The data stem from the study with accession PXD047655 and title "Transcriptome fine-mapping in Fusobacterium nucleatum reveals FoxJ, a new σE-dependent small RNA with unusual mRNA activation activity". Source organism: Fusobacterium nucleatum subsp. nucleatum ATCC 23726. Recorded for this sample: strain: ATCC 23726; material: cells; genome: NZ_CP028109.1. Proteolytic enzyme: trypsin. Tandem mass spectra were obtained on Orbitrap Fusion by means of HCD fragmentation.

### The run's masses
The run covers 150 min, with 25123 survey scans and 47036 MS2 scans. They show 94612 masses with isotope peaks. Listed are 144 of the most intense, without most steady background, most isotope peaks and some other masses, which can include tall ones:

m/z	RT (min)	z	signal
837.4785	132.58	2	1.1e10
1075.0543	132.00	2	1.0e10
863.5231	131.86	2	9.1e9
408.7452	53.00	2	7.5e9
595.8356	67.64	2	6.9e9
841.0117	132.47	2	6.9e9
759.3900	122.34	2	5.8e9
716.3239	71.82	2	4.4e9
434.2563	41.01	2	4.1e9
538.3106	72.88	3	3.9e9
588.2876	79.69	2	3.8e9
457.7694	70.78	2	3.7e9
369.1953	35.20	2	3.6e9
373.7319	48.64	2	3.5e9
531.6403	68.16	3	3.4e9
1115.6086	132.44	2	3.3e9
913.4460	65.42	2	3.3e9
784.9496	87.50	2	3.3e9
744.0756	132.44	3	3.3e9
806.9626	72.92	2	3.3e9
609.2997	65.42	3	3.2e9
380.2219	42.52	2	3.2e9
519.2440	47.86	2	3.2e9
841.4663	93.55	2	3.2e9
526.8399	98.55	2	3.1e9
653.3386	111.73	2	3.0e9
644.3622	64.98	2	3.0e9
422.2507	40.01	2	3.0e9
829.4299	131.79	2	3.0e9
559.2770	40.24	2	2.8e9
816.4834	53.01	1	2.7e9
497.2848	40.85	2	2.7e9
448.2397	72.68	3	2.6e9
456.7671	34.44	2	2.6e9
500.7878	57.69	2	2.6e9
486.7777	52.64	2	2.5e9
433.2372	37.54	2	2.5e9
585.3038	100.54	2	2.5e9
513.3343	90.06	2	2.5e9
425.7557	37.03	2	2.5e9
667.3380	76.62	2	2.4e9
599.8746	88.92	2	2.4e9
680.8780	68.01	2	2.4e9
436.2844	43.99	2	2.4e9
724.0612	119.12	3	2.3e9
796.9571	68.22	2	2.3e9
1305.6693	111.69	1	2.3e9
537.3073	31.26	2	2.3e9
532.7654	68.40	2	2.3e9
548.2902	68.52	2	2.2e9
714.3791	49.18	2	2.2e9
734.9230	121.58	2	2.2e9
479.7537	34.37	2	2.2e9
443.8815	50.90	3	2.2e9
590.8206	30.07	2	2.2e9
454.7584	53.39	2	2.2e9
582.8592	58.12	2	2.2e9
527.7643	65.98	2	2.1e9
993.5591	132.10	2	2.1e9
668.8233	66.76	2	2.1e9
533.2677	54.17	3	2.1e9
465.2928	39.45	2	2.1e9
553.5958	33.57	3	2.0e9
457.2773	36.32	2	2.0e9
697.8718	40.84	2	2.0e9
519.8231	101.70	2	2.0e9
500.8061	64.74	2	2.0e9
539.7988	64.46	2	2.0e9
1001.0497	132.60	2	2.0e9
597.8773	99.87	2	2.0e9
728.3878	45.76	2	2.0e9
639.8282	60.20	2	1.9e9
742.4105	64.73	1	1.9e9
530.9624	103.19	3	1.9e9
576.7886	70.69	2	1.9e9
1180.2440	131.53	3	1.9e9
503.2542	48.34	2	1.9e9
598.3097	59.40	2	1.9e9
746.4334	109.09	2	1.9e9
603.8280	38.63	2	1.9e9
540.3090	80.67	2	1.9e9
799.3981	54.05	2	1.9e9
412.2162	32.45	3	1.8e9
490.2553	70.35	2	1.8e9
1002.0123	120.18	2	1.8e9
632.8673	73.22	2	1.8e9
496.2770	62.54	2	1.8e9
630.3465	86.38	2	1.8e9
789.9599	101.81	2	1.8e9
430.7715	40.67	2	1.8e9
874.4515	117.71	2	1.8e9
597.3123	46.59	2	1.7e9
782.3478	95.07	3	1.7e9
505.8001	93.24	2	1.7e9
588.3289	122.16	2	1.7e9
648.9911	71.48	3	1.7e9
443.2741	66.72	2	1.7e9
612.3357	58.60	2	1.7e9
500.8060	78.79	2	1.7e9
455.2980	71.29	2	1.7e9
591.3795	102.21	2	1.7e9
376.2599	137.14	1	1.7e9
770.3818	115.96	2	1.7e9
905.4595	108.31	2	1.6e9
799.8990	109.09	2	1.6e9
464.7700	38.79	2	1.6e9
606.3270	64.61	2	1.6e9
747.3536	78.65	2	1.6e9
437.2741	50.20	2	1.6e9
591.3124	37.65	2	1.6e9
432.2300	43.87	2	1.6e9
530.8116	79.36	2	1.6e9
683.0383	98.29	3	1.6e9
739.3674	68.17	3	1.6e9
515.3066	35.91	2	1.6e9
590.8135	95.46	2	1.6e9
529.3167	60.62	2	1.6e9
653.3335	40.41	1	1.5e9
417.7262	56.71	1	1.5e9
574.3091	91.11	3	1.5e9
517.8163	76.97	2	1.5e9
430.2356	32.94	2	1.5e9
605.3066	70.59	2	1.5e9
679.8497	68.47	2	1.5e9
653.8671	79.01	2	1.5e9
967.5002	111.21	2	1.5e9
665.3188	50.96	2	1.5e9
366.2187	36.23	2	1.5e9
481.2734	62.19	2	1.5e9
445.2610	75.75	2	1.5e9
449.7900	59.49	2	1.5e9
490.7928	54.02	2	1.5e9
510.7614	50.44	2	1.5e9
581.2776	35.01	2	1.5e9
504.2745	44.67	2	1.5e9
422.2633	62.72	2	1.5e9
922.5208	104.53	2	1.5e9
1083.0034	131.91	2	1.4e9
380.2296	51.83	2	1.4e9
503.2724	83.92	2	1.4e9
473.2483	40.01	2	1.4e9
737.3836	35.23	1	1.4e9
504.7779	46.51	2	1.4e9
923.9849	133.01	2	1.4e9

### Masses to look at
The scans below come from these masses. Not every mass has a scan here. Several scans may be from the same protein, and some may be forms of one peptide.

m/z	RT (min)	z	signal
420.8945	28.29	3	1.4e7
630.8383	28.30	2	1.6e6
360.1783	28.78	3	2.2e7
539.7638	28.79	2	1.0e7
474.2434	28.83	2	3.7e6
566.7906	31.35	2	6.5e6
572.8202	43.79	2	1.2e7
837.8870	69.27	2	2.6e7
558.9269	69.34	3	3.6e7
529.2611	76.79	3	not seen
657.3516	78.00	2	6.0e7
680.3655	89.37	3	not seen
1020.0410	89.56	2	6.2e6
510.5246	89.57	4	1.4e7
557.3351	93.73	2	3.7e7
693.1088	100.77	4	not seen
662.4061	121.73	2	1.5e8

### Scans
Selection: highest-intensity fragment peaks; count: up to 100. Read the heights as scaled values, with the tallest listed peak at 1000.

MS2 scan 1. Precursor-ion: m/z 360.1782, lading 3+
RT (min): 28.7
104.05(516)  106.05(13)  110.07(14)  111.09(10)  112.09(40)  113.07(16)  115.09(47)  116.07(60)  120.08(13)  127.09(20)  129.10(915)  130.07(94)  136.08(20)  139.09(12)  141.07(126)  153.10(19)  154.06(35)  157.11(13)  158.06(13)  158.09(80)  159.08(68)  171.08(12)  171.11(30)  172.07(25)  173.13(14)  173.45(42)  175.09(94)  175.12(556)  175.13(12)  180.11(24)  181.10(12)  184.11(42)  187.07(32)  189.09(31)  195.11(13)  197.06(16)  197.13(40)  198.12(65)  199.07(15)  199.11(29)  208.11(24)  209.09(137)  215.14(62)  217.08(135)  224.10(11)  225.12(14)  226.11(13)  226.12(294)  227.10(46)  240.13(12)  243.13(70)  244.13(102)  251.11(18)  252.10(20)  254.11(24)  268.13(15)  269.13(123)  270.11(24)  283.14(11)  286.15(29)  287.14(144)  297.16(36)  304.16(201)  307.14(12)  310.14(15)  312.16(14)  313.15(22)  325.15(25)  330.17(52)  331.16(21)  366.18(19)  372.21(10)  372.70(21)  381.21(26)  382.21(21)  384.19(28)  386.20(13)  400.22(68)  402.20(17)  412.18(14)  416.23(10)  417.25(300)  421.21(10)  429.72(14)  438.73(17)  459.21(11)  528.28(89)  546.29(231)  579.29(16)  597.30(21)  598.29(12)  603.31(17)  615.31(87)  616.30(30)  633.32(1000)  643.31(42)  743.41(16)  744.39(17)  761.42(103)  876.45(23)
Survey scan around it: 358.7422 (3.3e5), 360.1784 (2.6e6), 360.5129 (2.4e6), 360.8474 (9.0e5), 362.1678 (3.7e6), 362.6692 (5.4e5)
Fragment ions: 104.05 immonium M | 112.09 immonium R-NH3 | 157.11 y1-H2O | 158.09 y1-NH3 | 159.08 internal AD-CO | 175.09 a2 | 175.12 y1 | 187.07 internal AD | 189.09 internal SE-CO | 199.07 internal SE-H2O | 215.14 internal EI-CO | 217.08 internal SE | 225.12 internal EI-H2O | 243.13 internal EI | 244.13 internal DK | 286.15 y2-H2O | 287.14 y2-NH3 | 304.16 y2 | 312.16 internal SEI-H2O | 313.15 internal DKS-H2O | 330.17 internal SEI | 331.16 internal DKS | 372.21 y6-H2O++ | 372.70 y6-NH3++ | 381.21 y6++ | 400.22 y3-NH3 | 402.20 internal ADKS | 417.25 y3 | 429.72 y7-H2O++ | 438.73 y7++ | 459.21 internal SEIE | 528.28 y4-H2O | 546.29 y4 | 615.31 y5-H2O | 633.32 y5 | 743.41 y6-H2O | 744.39 y6-NH3 | 761.42 y6 | 876.45 y7
Proposed sequence: MADKSEIER
Confidence: firm, 99%
Lower-ranked matches: none in contention

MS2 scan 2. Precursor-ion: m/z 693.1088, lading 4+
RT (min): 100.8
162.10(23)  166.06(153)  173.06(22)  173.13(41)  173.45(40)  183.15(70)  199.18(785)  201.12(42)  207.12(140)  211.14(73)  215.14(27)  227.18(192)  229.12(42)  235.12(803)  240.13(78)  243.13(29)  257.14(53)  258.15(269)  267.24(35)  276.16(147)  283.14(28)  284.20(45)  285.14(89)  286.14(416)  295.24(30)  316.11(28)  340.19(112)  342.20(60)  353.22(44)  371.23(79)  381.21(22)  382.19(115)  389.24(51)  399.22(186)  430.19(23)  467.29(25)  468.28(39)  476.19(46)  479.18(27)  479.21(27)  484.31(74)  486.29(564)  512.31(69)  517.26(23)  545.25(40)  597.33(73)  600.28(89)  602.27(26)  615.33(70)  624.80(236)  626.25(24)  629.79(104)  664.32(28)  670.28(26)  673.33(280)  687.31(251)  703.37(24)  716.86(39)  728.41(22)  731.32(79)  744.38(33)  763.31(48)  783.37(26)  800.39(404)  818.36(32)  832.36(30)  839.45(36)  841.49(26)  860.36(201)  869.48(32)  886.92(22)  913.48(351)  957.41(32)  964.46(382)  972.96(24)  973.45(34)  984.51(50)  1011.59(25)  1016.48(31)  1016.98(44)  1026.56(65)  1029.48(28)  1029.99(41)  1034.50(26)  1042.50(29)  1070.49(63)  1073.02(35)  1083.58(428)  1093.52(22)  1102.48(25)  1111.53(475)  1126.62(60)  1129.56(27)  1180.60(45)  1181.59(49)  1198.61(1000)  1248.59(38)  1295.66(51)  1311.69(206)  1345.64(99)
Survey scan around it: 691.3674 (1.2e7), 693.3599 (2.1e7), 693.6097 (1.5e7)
Fragment ions: 199.18 a2 | 227.18 b2 | 258.15 y2-H2O | 276.16 y2 | 284.20 internal GLI | 286.14 internal LDG | 316.11 internal GEE | 340.19 internal EPL | 342.20 b3 | 371.23 y3-H2O | 381.21 b4-H2O | 382.19 internal PHF | 389.24 y3 | 399.22 b4 | 468.28 y4-H2O | 479.18 internal YGEE | 484.31 a5 | 486.29 y4 | 512.31 b5 | 545.25 internal PHFY | 597.33 y5-H2O | 602.27 internal PHFYG | 615.33 y5 | 624.80 y10++ | 664.32 y11-H2O++ | 673.33 y11++ | 731.32 internal PHFYGE | 744.38 y6 | 964.46 y8 | 972.96 y17++ | 1016.48 y18++ | 1016.98 y18++ M+1 | 1073.02 y19++ | 1093.52 y9-H2O | 1111.53 y9 | 1129.56 y20++ | 1248.59 y10 | 1345.64 y11
Proposed sequence: LLDGLILSGGRDVDPHFYGEEPLEK
Confidence: firm, 99%
Lower-ranked matches: none in contention

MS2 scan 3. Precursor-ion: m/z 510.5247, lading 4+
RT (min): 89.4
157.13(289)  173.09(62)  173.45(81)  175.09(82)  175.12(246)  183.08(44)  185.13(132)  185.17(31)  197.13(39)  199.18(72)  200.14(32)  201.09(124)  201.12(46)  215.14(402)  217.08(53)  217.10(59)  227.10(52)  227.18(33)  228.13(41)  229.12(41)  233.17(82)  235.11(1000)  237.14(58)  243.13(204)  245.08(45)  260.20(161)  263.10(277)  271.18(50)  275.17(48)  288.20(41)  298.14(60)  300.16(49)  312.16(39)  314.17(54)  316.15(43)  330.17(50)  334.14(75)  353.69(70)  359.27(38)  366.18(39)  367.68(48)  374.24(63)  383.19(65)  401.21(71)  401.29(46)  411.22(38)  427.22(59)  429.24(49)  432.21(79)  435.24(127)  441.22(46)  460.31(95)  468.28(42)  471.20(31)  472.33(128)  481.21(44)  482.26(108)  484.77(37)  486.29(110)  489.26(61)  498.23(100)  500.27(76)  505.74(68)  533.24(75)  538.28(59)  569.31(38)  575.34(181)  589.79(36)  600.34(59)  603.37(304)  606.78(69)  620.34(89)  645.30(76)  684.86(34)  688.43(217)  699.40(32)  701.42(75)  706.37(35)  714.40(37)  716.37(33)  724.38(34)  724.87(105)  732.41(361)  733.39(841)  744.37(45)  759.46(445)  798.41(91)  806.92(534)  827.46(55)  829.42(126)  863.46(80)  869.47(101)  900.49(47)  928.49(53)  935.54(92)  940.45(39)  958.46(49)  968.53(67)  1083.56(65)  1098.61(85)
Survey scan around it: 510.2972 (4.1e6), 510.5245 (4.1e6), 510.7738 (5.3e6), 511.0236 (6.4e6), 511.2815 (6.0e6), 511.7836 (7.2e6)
Fragment ions: 175.12 y1 | 215.14 a2 | 243.13 b2 | 271.18 y2-NH3 | 288.20 y2 | 314.17 b3 | 366.18 internal VHE | 401.29 y3 | 435.24 y7++ | 472.33 y4 | 481.21 internal DVHE | 484.77 y8++ | 489.26 y12+++ | 498.23 internal PERD | 538.28 y13+++ | 603.37 y5 | 620.34 y10++ | 684.86 y11++ | 714.40 y6-H2O | 724.38 y12-H2O++ | 724.87 y12-NH3++ | 732.41 y6 | 733.39 y12++ | 798.41 y13-NH3++ | 806.92 y13++ | 863.46 y14++ | 869.47 y7 | 968.53 y8 | 1083.56 y9
Proposed sequence: LEAIFPERDVHEMALIR
Confidence: firm, 99%
Lower-ranked matches: none in contention

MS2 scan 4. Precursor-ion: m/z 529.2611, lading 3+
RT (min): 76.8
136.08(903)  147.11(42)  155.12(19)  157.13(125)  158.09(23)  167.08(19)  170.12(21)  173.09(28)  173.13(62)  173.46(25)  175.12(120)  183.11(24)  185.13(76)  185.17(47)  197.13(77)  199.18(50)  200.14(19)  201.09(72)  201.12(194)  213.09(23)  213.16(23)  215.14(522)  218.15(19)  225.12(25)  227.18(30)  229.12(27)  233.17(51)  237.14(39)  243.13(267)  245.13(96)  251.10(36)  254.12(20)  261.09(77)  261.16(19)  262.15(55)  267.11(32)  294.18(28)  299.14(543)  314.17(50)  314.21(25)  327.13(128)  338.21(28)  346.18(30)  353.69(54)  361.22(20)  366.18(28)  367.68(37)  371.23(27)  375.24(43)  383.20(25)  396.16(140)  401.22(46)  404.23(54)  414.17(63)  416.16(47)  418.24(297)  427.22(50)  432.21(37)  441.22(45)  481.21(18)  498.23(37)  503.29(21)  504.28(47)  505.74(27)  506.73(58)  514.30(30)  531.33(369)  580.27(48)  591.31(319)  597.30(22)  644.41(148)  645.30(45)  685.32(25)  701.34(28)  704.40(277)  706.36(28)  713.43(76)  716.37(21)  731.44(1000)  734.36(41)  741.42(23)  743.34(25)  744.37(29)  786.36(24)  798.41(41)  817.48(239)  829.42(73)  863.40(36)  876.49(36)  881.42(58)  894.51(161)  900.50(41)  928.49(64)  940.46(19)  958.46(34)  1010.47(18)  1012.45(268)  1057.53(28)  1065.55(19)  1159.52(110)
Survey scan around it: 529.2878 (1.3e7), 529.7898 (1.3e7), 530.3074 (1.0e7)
Compared with scan 3, this peptide measures about 453.31 Da lighter. The peaks in common include scan 3's b2 and b3. Shifted by that mass, divided by the ion's charge: scan 3's y7 to 416.16 (y3 here), y12++ to 506.73 (y8++ here), y13++ to 580.27 (y9++ here).
Fragment ions: 215.14 a2 | 225.12 b2-H2O | 243.13 b2 | 261.09 y2-H2O | 314.17 b3 | 416.16 y3 | 506.73 y8++ | 580.27 y9++ | 786.36 y6 | 1012.45 y8 | 1159.52 y9
Proposed sequence: LEAIFPERDVHEM
Confidence: good, 85%
Lower-ranked matches: none of these (speculative, 15%)

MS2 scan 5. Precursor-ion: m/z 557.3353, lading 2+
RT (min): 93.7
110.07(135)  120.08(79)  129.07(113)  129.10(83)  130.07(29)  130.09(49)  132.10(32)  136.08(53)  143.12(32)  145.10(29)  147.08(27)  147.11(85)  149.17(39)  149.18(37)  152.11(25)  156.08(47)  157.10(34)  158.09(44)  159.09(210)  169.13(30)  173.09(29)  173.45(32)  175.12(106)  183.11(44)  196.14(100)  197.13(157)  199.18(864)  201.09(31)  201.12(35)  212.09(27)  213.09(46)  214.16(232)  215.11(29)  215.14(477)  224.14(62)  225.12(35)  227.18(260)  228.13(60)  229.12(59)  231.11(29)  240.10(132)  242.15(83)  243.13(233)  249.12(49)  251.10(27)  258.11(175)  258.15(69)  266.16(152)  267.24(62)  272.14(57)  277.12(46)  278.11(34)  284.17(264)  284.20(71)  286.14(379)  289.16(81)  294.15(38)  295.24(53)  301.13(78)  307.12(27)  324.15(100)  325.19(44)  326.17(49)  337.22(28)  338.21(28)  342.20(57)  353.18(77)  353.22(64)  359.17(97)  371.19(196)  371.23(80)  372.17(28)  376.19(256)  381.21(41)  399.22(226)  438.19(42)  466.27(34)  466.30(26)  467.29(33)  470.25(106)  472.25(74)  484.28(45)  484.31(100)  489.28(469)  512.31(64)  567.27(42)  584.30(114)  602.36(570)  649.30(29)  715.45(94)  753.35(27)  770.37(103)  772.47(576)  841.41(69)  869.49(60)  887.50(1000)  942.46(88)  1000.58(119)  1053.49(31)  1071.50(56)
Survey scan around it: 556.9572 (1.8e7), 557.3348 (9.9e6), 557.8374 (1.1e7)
Compared with scan 2, the neutral mass is about 1655.75 Da lighter. Recurring here: scan 2's b2, b3, b4 and b5.
Fragment ions: 158.09 y1-NH3 | 175.12 y1 | 183.11 internal LS-H2O | 199.18 a2 | 201.12 internal LS | 215.11 y2-NH3 | 227.18 b2 | 229.12 internal LD | 258.15 internal LSG | 272.14 y3-NH3 | 284.20 internal GLI | 286.14 internal LDG | 289.16 y3 | 342.20 b3 | 359.17 y4-NH3 | 371.23 a4 | 376.19 y4 | 381.21 b4-H2O | 399.22 b4 | 472.25 y5-NH3 | 484.31 a5 | 489.28 y5 | 512.31 b5 | 602.36 y6 | 715.45 y7 | 772.47 y8 | 869.49 y9-H2O | 887.50 y9 | 1000.58 y10
Proposed sequence: LLDGLILSGGR
Confidence: firm, 99%
Lower-ranked matches: none in contention
Probably co-isolated: LEQIIETAWNWHK (3+), giving 147.11 y1 | 243.13 b2 | 284.17 y2 | 371.19 b3 | 470.25 y3 | 484.28 b4 | 584.30 y4 | 770.37 y5 | 841.41 y6 | 942.46 y7 | 1071.50 y8

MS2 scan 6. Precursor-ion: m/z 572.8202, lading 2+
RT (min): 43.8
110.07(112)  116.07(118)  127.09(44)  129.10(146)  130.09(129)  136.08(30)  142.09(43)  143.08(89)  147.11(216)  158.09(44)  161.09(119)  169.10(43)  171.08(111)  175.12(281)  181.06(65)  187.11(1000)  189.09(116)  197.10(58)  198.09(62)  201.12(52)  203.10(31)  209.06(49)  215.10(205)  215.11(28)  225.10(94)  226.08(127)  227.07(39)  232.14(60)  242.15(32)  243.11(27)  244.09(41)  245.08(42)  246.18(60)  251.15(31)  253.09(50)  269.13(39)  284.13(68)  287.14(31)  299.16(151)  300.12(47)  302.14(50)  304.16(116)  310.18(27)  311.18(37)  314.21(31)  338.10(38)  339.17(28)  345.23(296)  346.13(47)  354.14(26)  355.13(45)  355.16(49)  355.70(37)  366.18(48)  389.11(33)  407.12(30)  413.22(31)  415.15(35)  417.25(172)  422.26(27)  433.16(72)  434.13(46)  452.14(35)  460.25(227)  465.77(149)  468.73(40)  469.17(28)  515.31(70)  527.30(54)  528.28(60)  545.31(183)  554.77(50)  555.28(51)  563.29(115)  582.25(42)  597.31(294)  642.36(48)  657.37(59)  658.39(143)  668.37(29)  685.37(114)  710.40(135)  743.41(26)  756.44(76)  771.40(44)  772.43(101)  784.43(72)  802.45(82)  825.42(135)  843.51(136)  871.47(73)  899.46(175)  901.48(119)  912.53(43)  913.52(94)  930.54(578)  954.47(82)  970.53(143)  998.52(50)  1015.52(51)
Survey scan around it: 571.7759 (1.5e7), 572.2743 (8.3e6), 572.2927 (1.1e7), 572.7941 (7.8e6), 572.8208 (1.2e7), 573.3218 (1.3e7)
Fragment ions: 129.10 y1-H2O | 130.09 y1-NH3 | 147.11 y1 | 187.11 a2 | 215.10 b2 | 246.18 y2 | 284.13 b3-H2O | 302.14 b3 | 355.16 b4-H2O | 422.26 y7++ | 465.77 y8++ | 515.31 y9++ | 527.30 internal IREQ | 642.36 b6 | 743.41 a7 | 771.40 b7 | 843.51 y7 | 871.47 a8 | 899.46 b8 | 912.53 y8-H2O | 913.52 y8-NH3 | 930.54 y8 | 970.53 a9 | 998.52 b9
Proposed sequence: DVSAIREQVK
Confidence: firm, 99%
Lower-ranked matches: none in contention

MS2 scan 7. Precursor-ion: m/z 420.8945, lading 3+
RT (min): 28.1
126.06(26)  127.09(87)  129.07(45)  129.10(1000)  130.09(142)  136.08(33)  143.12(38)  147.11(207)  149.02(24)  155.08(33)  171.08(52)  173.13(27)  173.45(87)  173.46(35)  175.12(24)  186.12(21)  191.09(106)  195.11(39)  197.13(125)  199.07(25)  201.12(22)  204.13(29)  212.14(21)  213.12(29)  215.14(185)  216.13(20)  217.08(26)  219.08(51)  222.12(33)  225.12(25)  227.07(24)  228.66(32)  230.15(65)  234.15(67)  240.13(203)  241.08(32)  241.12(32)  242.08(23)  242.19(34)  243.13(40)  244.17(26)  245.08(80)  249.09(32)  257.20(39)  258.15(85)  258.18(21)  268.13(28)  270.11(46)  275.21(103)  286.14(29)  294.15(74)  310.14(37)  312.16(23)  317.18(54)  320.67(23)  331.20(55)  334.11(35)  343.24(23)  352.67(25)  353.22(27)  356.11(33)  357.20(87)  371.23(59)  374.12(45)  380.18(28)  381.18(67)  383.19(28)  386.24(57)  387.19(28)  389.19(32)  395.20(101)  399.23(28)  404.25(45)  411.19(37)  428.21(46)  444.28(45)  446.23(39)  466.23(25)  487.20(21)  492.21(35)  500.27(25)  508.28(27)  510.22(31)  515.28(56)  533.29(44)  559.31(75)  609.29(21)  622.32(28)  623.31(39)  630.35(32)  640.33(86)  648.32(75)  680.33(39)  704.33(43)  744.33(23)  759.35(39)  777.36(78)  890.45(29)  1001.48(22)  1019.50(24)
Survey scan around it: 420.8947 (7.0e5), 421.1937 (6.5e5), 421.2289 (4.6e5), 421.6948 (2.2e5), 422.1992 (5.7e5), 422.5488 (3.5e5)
Fragment ions: 129.10 y1-H2O | 130.09 y1-NH3 | 147.11 y1 | 234.15 b4-NH3++ | 242.19 b2 | 257.20 y2-H2O | 258.15 y4-H2O++ | 258.18 y2-NH3 | 275.21 y2 | 343.24 a3 | 353.22 b3-H2O | 356.11 internal EDE-H2O | 371.23 b3 | 374.12 internal EDE | 380.18 y6-H2O++ | 386.24 y3-H2O | 387.19 internal EEK | 404.25 y3 | 487.20 internal EIED | 500.27 internal KEIE | 515.28 y4-H2O | 533.29 y4 | 648.32 y5 | 759.35 y6-H2O | 777.36 y6 | 890.45 y7 | 1001.48 y8-H2O | 1019.50 y8
Proposed sequence: IKEIEDEEKK
Confidence: firm, 99%
Lower-ranked matches: none in contention
Probably co-isolated: M(+15.99)ADLTM(+15.99)K (2+), giving 219.08 b2 | 294.15 y2 | 334.11 b3 | 395.20 y3 | 508.28 y4 | 623.31 y5

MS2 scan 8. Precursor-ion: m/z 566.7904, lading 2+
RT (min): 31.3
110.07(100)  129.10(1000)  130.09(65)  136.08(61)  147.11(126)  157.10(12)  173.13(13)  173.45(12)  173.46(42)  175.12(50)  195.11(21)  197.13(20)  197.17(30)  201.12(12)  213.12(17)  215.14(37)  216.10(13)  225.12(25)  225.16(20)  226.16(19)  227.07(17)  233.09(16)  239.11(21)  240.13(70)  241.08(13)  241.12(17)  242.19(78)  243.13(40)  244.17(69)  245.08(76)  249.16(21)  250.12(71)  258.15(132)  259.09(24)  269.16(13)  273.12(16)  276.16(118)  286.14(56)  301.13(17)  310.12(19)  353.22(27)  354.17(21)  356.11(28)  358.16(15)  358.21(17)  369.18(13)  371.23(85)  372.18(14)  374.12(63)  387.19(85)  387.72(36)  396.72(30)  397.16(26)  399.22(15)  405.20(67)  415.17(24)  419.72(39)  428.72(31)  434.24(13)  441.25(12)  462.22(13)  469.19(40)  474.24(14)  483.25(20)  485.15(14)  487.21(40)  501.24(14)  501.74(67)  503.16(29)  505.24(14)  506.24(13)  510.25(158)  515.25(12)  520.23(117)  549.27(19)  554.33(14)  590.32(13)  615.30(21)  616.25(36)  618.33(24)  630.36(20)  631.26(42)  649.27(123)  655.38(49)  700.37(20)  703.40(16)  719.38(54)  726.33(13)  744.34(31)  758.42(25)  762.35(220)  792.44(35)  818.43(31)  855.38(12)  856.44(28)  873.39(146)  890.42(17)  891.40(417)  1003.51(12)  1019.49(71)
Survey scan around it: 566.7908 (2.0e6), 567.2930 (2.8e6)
Against scan 7, this peptide measures about 128.10 Da lighter. Recurring here: that scan's b2, b3 and y1. Shifted by that mass: that scan's y3 to 276.16 (y2 here), y4 to 405.20 (y3 here), y5 to 520.23 (y4 here), y6 to 649.27 (y5 here), y7 to 762.35 (y6 here).
Fragment ions: 129.10 y1-H2O | 130.09 y1-NH3 | 147.11 y1 | 215.14 internal EI-CO | 225.12 internal EI-H2O | 225.16 b2-NH3 | 227.07 internal ED-H2O | 241.08 internal EE-H2O | 242.19 b2 | 243.13 internal EI | 245.08 internal ED | 258.15 y2-H2O | 259.09 internal EE | 276.16 y2 | 353.22 b3-H2O | 354.17 internal EIE-H2O | 356.11 internal EDE-H2O | 358.16 internal IED | 371.23 b3 | 372.18 internal EIE | 374.12 internal EDE | 387.19 y3-H2O | 405.20 y3 | 487.21 internal EIED | 501.24 y8-H2O++ | 501.74 y8-NH3++ | 503.16 internal EDEE | 510.25 y8++ | 520.23 y4 | 631.26 y5-H2O | 649.27 y5 | 744.34 y6-H2O | 762.35 y6 | 873.39 y7-H2O | 891.40 y7 | 1019.49 y8
Proposed sequence: IKEIEDEEK
Confidence: firm, 99%
Lower-ranked matches: none in contention
Probably co-isolated: NYHTLM(+15.99)NPK (2+), giving 244.17 y2 | 358.21 y3 | 415.17 b3 | 505.24 y4 | 618.33 y5 | 719.38 y6 | 856.44 y7

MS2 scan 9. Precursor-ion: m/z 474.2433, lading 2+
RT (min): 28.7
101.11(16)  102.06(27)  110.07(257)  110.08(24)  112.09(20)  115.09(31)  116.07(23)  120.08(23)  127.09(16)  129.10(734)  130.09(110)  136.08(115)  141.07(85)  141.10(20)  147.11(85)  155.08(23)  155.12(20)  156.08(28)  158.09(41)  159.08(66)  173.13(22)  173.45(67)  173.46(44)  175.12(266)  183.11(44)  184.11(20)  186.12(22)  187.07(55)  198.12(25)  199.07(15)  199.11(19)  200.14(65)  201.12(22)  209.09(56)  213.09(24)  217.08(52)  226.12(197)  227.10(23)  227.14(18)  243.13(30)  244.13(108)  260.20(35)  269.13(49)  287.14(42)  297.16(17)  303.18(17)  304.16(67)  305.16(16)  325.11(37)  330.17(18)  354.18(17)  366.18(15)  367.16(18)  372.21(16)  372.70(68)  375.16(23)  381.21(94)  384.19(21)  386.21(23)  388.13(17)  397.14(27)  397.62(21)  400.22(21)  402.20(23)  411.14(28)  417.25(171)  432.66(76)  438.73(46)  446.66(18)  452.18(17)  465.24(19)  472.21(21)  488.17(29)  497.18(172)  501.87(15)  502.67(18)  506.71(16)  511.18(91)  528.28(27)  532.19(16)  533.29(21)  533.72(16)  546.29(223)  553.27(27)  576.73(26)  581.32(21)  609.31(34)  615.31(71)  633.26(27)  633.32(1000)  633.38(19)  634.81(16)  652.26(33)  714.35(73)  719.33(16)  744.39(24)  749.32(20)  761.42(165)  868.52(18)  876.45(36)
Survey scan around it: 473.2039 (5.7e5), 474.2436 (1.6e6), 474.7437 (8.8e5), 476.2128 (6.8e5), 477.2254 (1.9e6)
Against scan 1, this peptide measures about 131.04 Da lighter. Shared peaks include scan 1's y2, y3, y4, y5, y6, y6++, y7 and y7++.
Fragment ions: 101.11 immonium K | 102.06 immonium E | 112.09 immonium R-NH3 | 158.09 y1-NH3 | 159.08 a2 | 175.12 y1 | 187.07 b2 | 199.07 internal SE-H2O | 217.08 internal SE | 243.13 internal EI | 244.13 internal DK | 287.14 y2-NH3 | 297.16 b3-H2O | 304.16 y2 | 330.17 internal SEI | 372.21 y6-H2O++ | 372.70 y6-NH3++ | 381.21 y6++ | 384.19 b4-H2O | 400.22 y3-NH3 | 402.20 b4 | 417.25 y3 | 438.73 y7++ | 465.24 p-H2O++ | 528.28 y4-H2O | 546.29 y4 | 615.31 y5-H2O | 633.32 y5 | 744.39 y6-NH3 | 761.42 y6 | 876.45 y7
Proposed sequence: ADKSEIER
Confidence: firm, 99%
Lower-ranked matches: none in contention

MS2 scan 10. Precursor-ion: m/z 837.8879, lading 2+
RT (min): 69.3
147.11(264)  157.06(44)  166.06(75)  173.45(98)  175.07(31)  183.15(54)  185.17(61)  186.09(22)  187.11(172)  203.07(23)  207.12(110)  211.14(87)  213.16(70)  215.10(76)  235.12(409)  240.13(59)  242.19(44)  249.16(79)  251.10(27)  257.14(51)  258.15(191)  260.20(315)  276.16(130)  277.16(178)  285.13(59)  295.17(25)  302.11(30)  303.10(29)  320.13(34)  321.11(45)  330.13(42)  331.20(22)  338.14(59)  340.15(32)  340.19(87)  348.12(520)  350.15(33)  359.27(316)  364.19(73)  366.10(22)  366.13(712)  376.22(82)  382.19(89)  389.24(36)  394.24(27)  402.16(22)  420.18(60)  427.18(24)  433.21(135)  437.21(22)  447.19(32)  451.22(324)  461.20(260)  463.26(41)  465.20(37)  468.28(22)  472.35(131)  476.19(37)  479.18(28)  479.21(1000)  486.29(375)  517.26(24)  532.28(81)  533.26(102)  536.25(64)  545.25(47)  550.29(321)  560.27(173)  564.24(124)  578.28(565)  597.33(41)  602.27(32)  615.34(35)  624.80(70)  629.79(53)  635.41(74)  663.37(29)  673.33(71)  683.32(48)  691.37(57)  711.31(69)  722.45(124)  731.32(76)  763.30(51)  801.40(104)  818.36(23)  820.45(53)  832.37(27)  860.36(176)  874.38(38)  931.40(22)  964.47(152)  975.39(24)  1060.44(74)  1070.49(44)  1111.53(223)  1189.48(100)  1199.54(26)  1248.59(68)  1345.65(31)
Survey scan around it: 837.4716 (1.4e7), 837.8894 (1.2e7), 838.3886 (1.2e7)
Against scan 2, this peptide measures about 1094.64 Da lighter. Shared peaks include that scan's y4, y5, y8, y9, y10, y10++, y11 and y11++.
Fragment ions: 147.11 y1 | 187.11 a2 | 215.10 b2 | 258.15 y2-H2O | 276.16 y2 | 330.13 b3 | 340.19 internal EPL | 350.15 internal DPH | 382.19 internal PHF | 389.24 y3 | 427.18 b4 | 468.28 y4-H2O | 479.18 internal YGEE | 486.29 y4 | 536.25 a5 | 545.25 internal PHFY | 564.24 b5 | 597.33 y5-H2O | 602.27 internal PHFYG | 615.34 y5 | 624.80 y10++ | 673.33 y11++ | 683.32 a6 | 711.31 b6 | 731.32 internal PHFYGE | 801.40 y7 | 874.38 b7 | 931.40 b8 | 964.47 y8 | 1060.44 b9 | 1111.53 y9 | 1189.48 b10 | 1248.59 y10 | 1345.65 y11
Proposed sequence: DVDPHFYGEEPLEK
Confidence: firm, 99%
Lower-ranked matches: none in contention

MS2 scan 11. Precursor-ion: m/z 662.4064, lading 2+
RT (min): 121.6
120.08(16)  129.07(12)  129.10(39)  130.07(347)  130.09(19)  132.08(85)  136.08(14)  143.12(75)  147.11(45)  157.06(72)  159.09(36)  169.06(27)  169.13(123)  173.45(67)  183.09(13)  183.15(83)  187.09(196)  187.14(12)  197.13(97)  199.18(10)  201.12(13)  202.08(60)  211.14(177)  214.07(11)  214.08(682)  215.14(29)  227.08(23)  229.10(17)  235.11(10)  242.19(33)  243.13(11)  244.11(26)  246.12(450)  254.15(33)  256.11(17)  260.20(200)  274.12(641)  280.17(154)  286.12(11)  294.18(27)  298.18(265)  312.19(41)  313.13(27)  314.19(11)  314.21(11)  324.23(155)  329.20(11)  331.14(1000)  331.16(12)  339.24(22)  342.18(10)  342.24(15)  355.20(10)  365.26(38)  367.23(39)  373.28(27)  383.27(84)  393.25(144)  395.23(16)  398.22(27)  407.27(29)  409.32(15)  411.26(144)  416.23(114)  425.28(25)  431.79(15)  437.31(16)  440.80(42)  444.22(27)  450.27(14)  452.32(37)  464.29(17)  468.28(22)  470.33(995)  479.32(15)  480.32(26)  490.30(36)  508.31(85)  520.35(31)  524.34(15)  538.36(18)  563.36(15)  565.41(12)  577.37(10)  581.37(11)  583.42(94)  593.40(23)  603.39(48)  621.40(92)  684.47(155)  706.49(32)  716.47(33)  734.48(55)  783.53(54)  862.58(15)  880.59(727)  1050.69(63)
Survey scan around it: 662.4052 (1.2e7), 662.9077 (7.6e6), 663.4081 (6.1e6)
Fragment ions: 129.10 y1-H2O | 130.09 y1-NH3 | 147.11 y1 | 159.09 immonium W | 169.13 internal PV-CO | 183.15 internal IP-CO | 187.14 internal TL-CO | 197.13 internal PV | 201.12 internal VT | 211.14 internal IP | 215.14 internal TL | 242.19 y2-H2O | 244.11 internal WG | 246.12 a2 | 256.11 b2-H2O | 260.20 y2 | 274.12 b2 | 280.17 internal PVT-H2O | 294.18 internal TLP-H2O | 298.18 internal PVT | 312.19 internal TLP | 313.13 b3-H2O | 314.21 internal VTL | 324.23 internal LPI | 331.14 b3 | 367.23 internal GIPV | 373.28 y3 | 383.27 y7-H2O++ | 411.26 internal IPVT | 416.23 a4 | 425.28 internal TLPI | 431.79 y8-H2O++ | 437.31 internal LPIL | 440.80 y8++ | 444.22 b4 | 452.32 y4-H2O | 470.33 y4 | 508.31 internal PVTLP | 583.42 y5 | 621.40 internal PVTLPI | 684.47 y6 | 783.53 y7 | 862.58 y8-H2O | 880.59 y8 | 1050.69 y10
Proposed sequence: SWGIPVTLPILK
Confidence: firm, 99%
Lower-ranked matches: none in contention

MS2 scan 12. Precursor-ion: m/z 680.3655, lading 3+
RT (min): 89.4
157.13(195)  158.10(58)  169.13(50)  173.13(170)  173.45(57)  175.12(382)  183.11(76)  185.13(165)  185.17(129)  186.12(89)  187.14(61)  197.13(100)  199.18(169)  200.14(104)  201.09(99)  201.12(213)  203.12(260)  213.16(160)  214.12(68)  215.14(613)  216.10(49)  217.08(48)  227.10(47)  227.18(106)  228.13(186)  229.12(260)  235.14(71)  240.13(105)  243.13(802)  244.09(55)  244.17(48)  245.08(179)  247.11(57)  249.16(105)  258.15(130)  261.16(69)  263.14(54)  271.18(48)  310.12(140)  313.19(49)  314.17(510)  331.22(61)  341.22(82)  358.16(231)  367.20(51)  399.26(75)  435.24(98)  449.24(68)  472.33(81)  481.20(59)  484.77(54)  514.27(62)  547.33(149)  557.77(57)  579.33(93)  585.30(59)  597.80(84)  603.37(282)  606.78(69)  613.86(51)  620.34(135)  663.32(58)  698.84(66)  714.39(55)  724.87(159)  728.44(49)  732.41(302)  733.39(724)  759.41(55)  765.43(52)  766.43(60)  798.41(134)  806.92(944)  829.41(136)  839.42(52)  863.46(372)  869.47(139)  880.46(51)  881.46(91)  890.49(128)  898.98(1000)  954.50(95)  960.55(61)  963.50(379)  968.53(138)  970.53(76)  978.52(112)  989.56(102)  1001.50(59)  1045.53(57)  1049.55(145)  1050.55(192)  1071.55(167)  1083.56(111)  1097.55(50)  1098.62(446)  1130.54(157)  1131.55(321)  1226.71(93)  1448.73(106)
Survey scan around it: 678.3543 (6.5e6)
The same neutral mass as scan 3, at another charge and at about the same time. Shared peaks include scan 3's y7++, y8, y8++, y9, y10++, y12++, y13++ and y14++.
Fragment ions: 157.13 internal AI-CO | 175.12 y1 | 185.13 internal AI | 199.18 internal LI-CO | 201.09 internal EA | 215.14 a2 | 227.10 internal PE | 227.18 internal LI | 243.13 b2 | 261.16 internal IF | 271.18 y2-NH3 | 314.17 b3 | 435.24 y7++ | 472.33 y4 | 481.20 internal DVHE | 484.77 y8++ | 603.37 y5 | 620.34 y10++ | 714.39 y6-H2O | 724.87 y12-NH3++ | 732.41 y6 | 733.39 y12++ | 798.41 y13-NH3++ | 806.92 y13++ | 863.46 y14++ | 869.47 y7 | 898.98 y15++ | 954.50 y16-H2O++ | 963.50 y16++ | 968.53 y8 | 1071.55 b9 | 1083.56 y9 | 1448.73 y12-NH3
Proposed sequence: LEAIFPERDVHEMALIR
Confidence: firm, 99%
Lower-ranked matches: none in contention

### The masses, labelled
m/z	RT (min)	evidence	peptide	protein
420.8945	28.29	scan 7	IKEIEDEEKK	Peptidase C26 (D5RAY7)
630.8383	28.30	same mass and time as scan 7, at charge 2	IKEIEDEEKK	Peptidase C26 (D5RAY7)
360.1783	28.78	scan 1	MADKSEIER	Peptidase C26 (D5RAY7)
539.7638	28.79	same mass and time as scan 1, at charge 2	MADKSEIER	Peptidase C26 (D5RAY7)
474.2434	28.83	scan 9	ADKSEIER	Peptidase C26 (D5RAY7)
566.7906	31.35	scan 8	IKEIEDEEK	Peptidase C26 (D5RAY7)
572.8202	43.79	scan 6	DVSAIREQVK	Peptidase C26 (D5RAY7)
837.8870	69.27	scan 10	DVDPHFYGEEPLEK	Peptidase C26 (D5RAY7)
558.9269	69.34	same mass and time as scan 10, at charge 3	DVDPHFYGEEPLEK	Peptidase C26 (D5RAY7)
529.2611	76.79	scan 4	LEAIFPERDVHEM	Peptidase C26 (D5RAY7)
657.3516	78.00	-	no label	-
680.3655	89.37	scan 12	LEAIFPERDVHEMALIR	Peptidase C26 (D5RAY7)
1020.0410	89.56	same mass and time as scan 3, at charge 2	LEAIFPERDVHEMALIR	Peptidase C26 (D5RAY7)
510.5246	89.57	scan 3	LEAIFPERDVHEMALIR	Peptidase C26 (D5RAY7)
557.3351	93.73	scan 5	LLDGLILSGGR	Peptidase C26 (D5RAY7)
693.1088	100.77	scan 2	LLDGLILSGGRDVDPHFYGEEPLEK	Peptidase C26 (D5RAY7)
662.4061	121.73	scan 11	SWGIPVTLPILK	Peptidase C26 (D5RAY7)

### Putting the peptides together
- Scans 1, 2, 3, 4, 5, 6, 7, 8, 9, 10, 11 and 12: 11 peptides of Peptidase C26 (HMPREF0397_0372, D5RAY7). These scans cover residues 40-103, 168-176 and 273-282 of its 289 residues.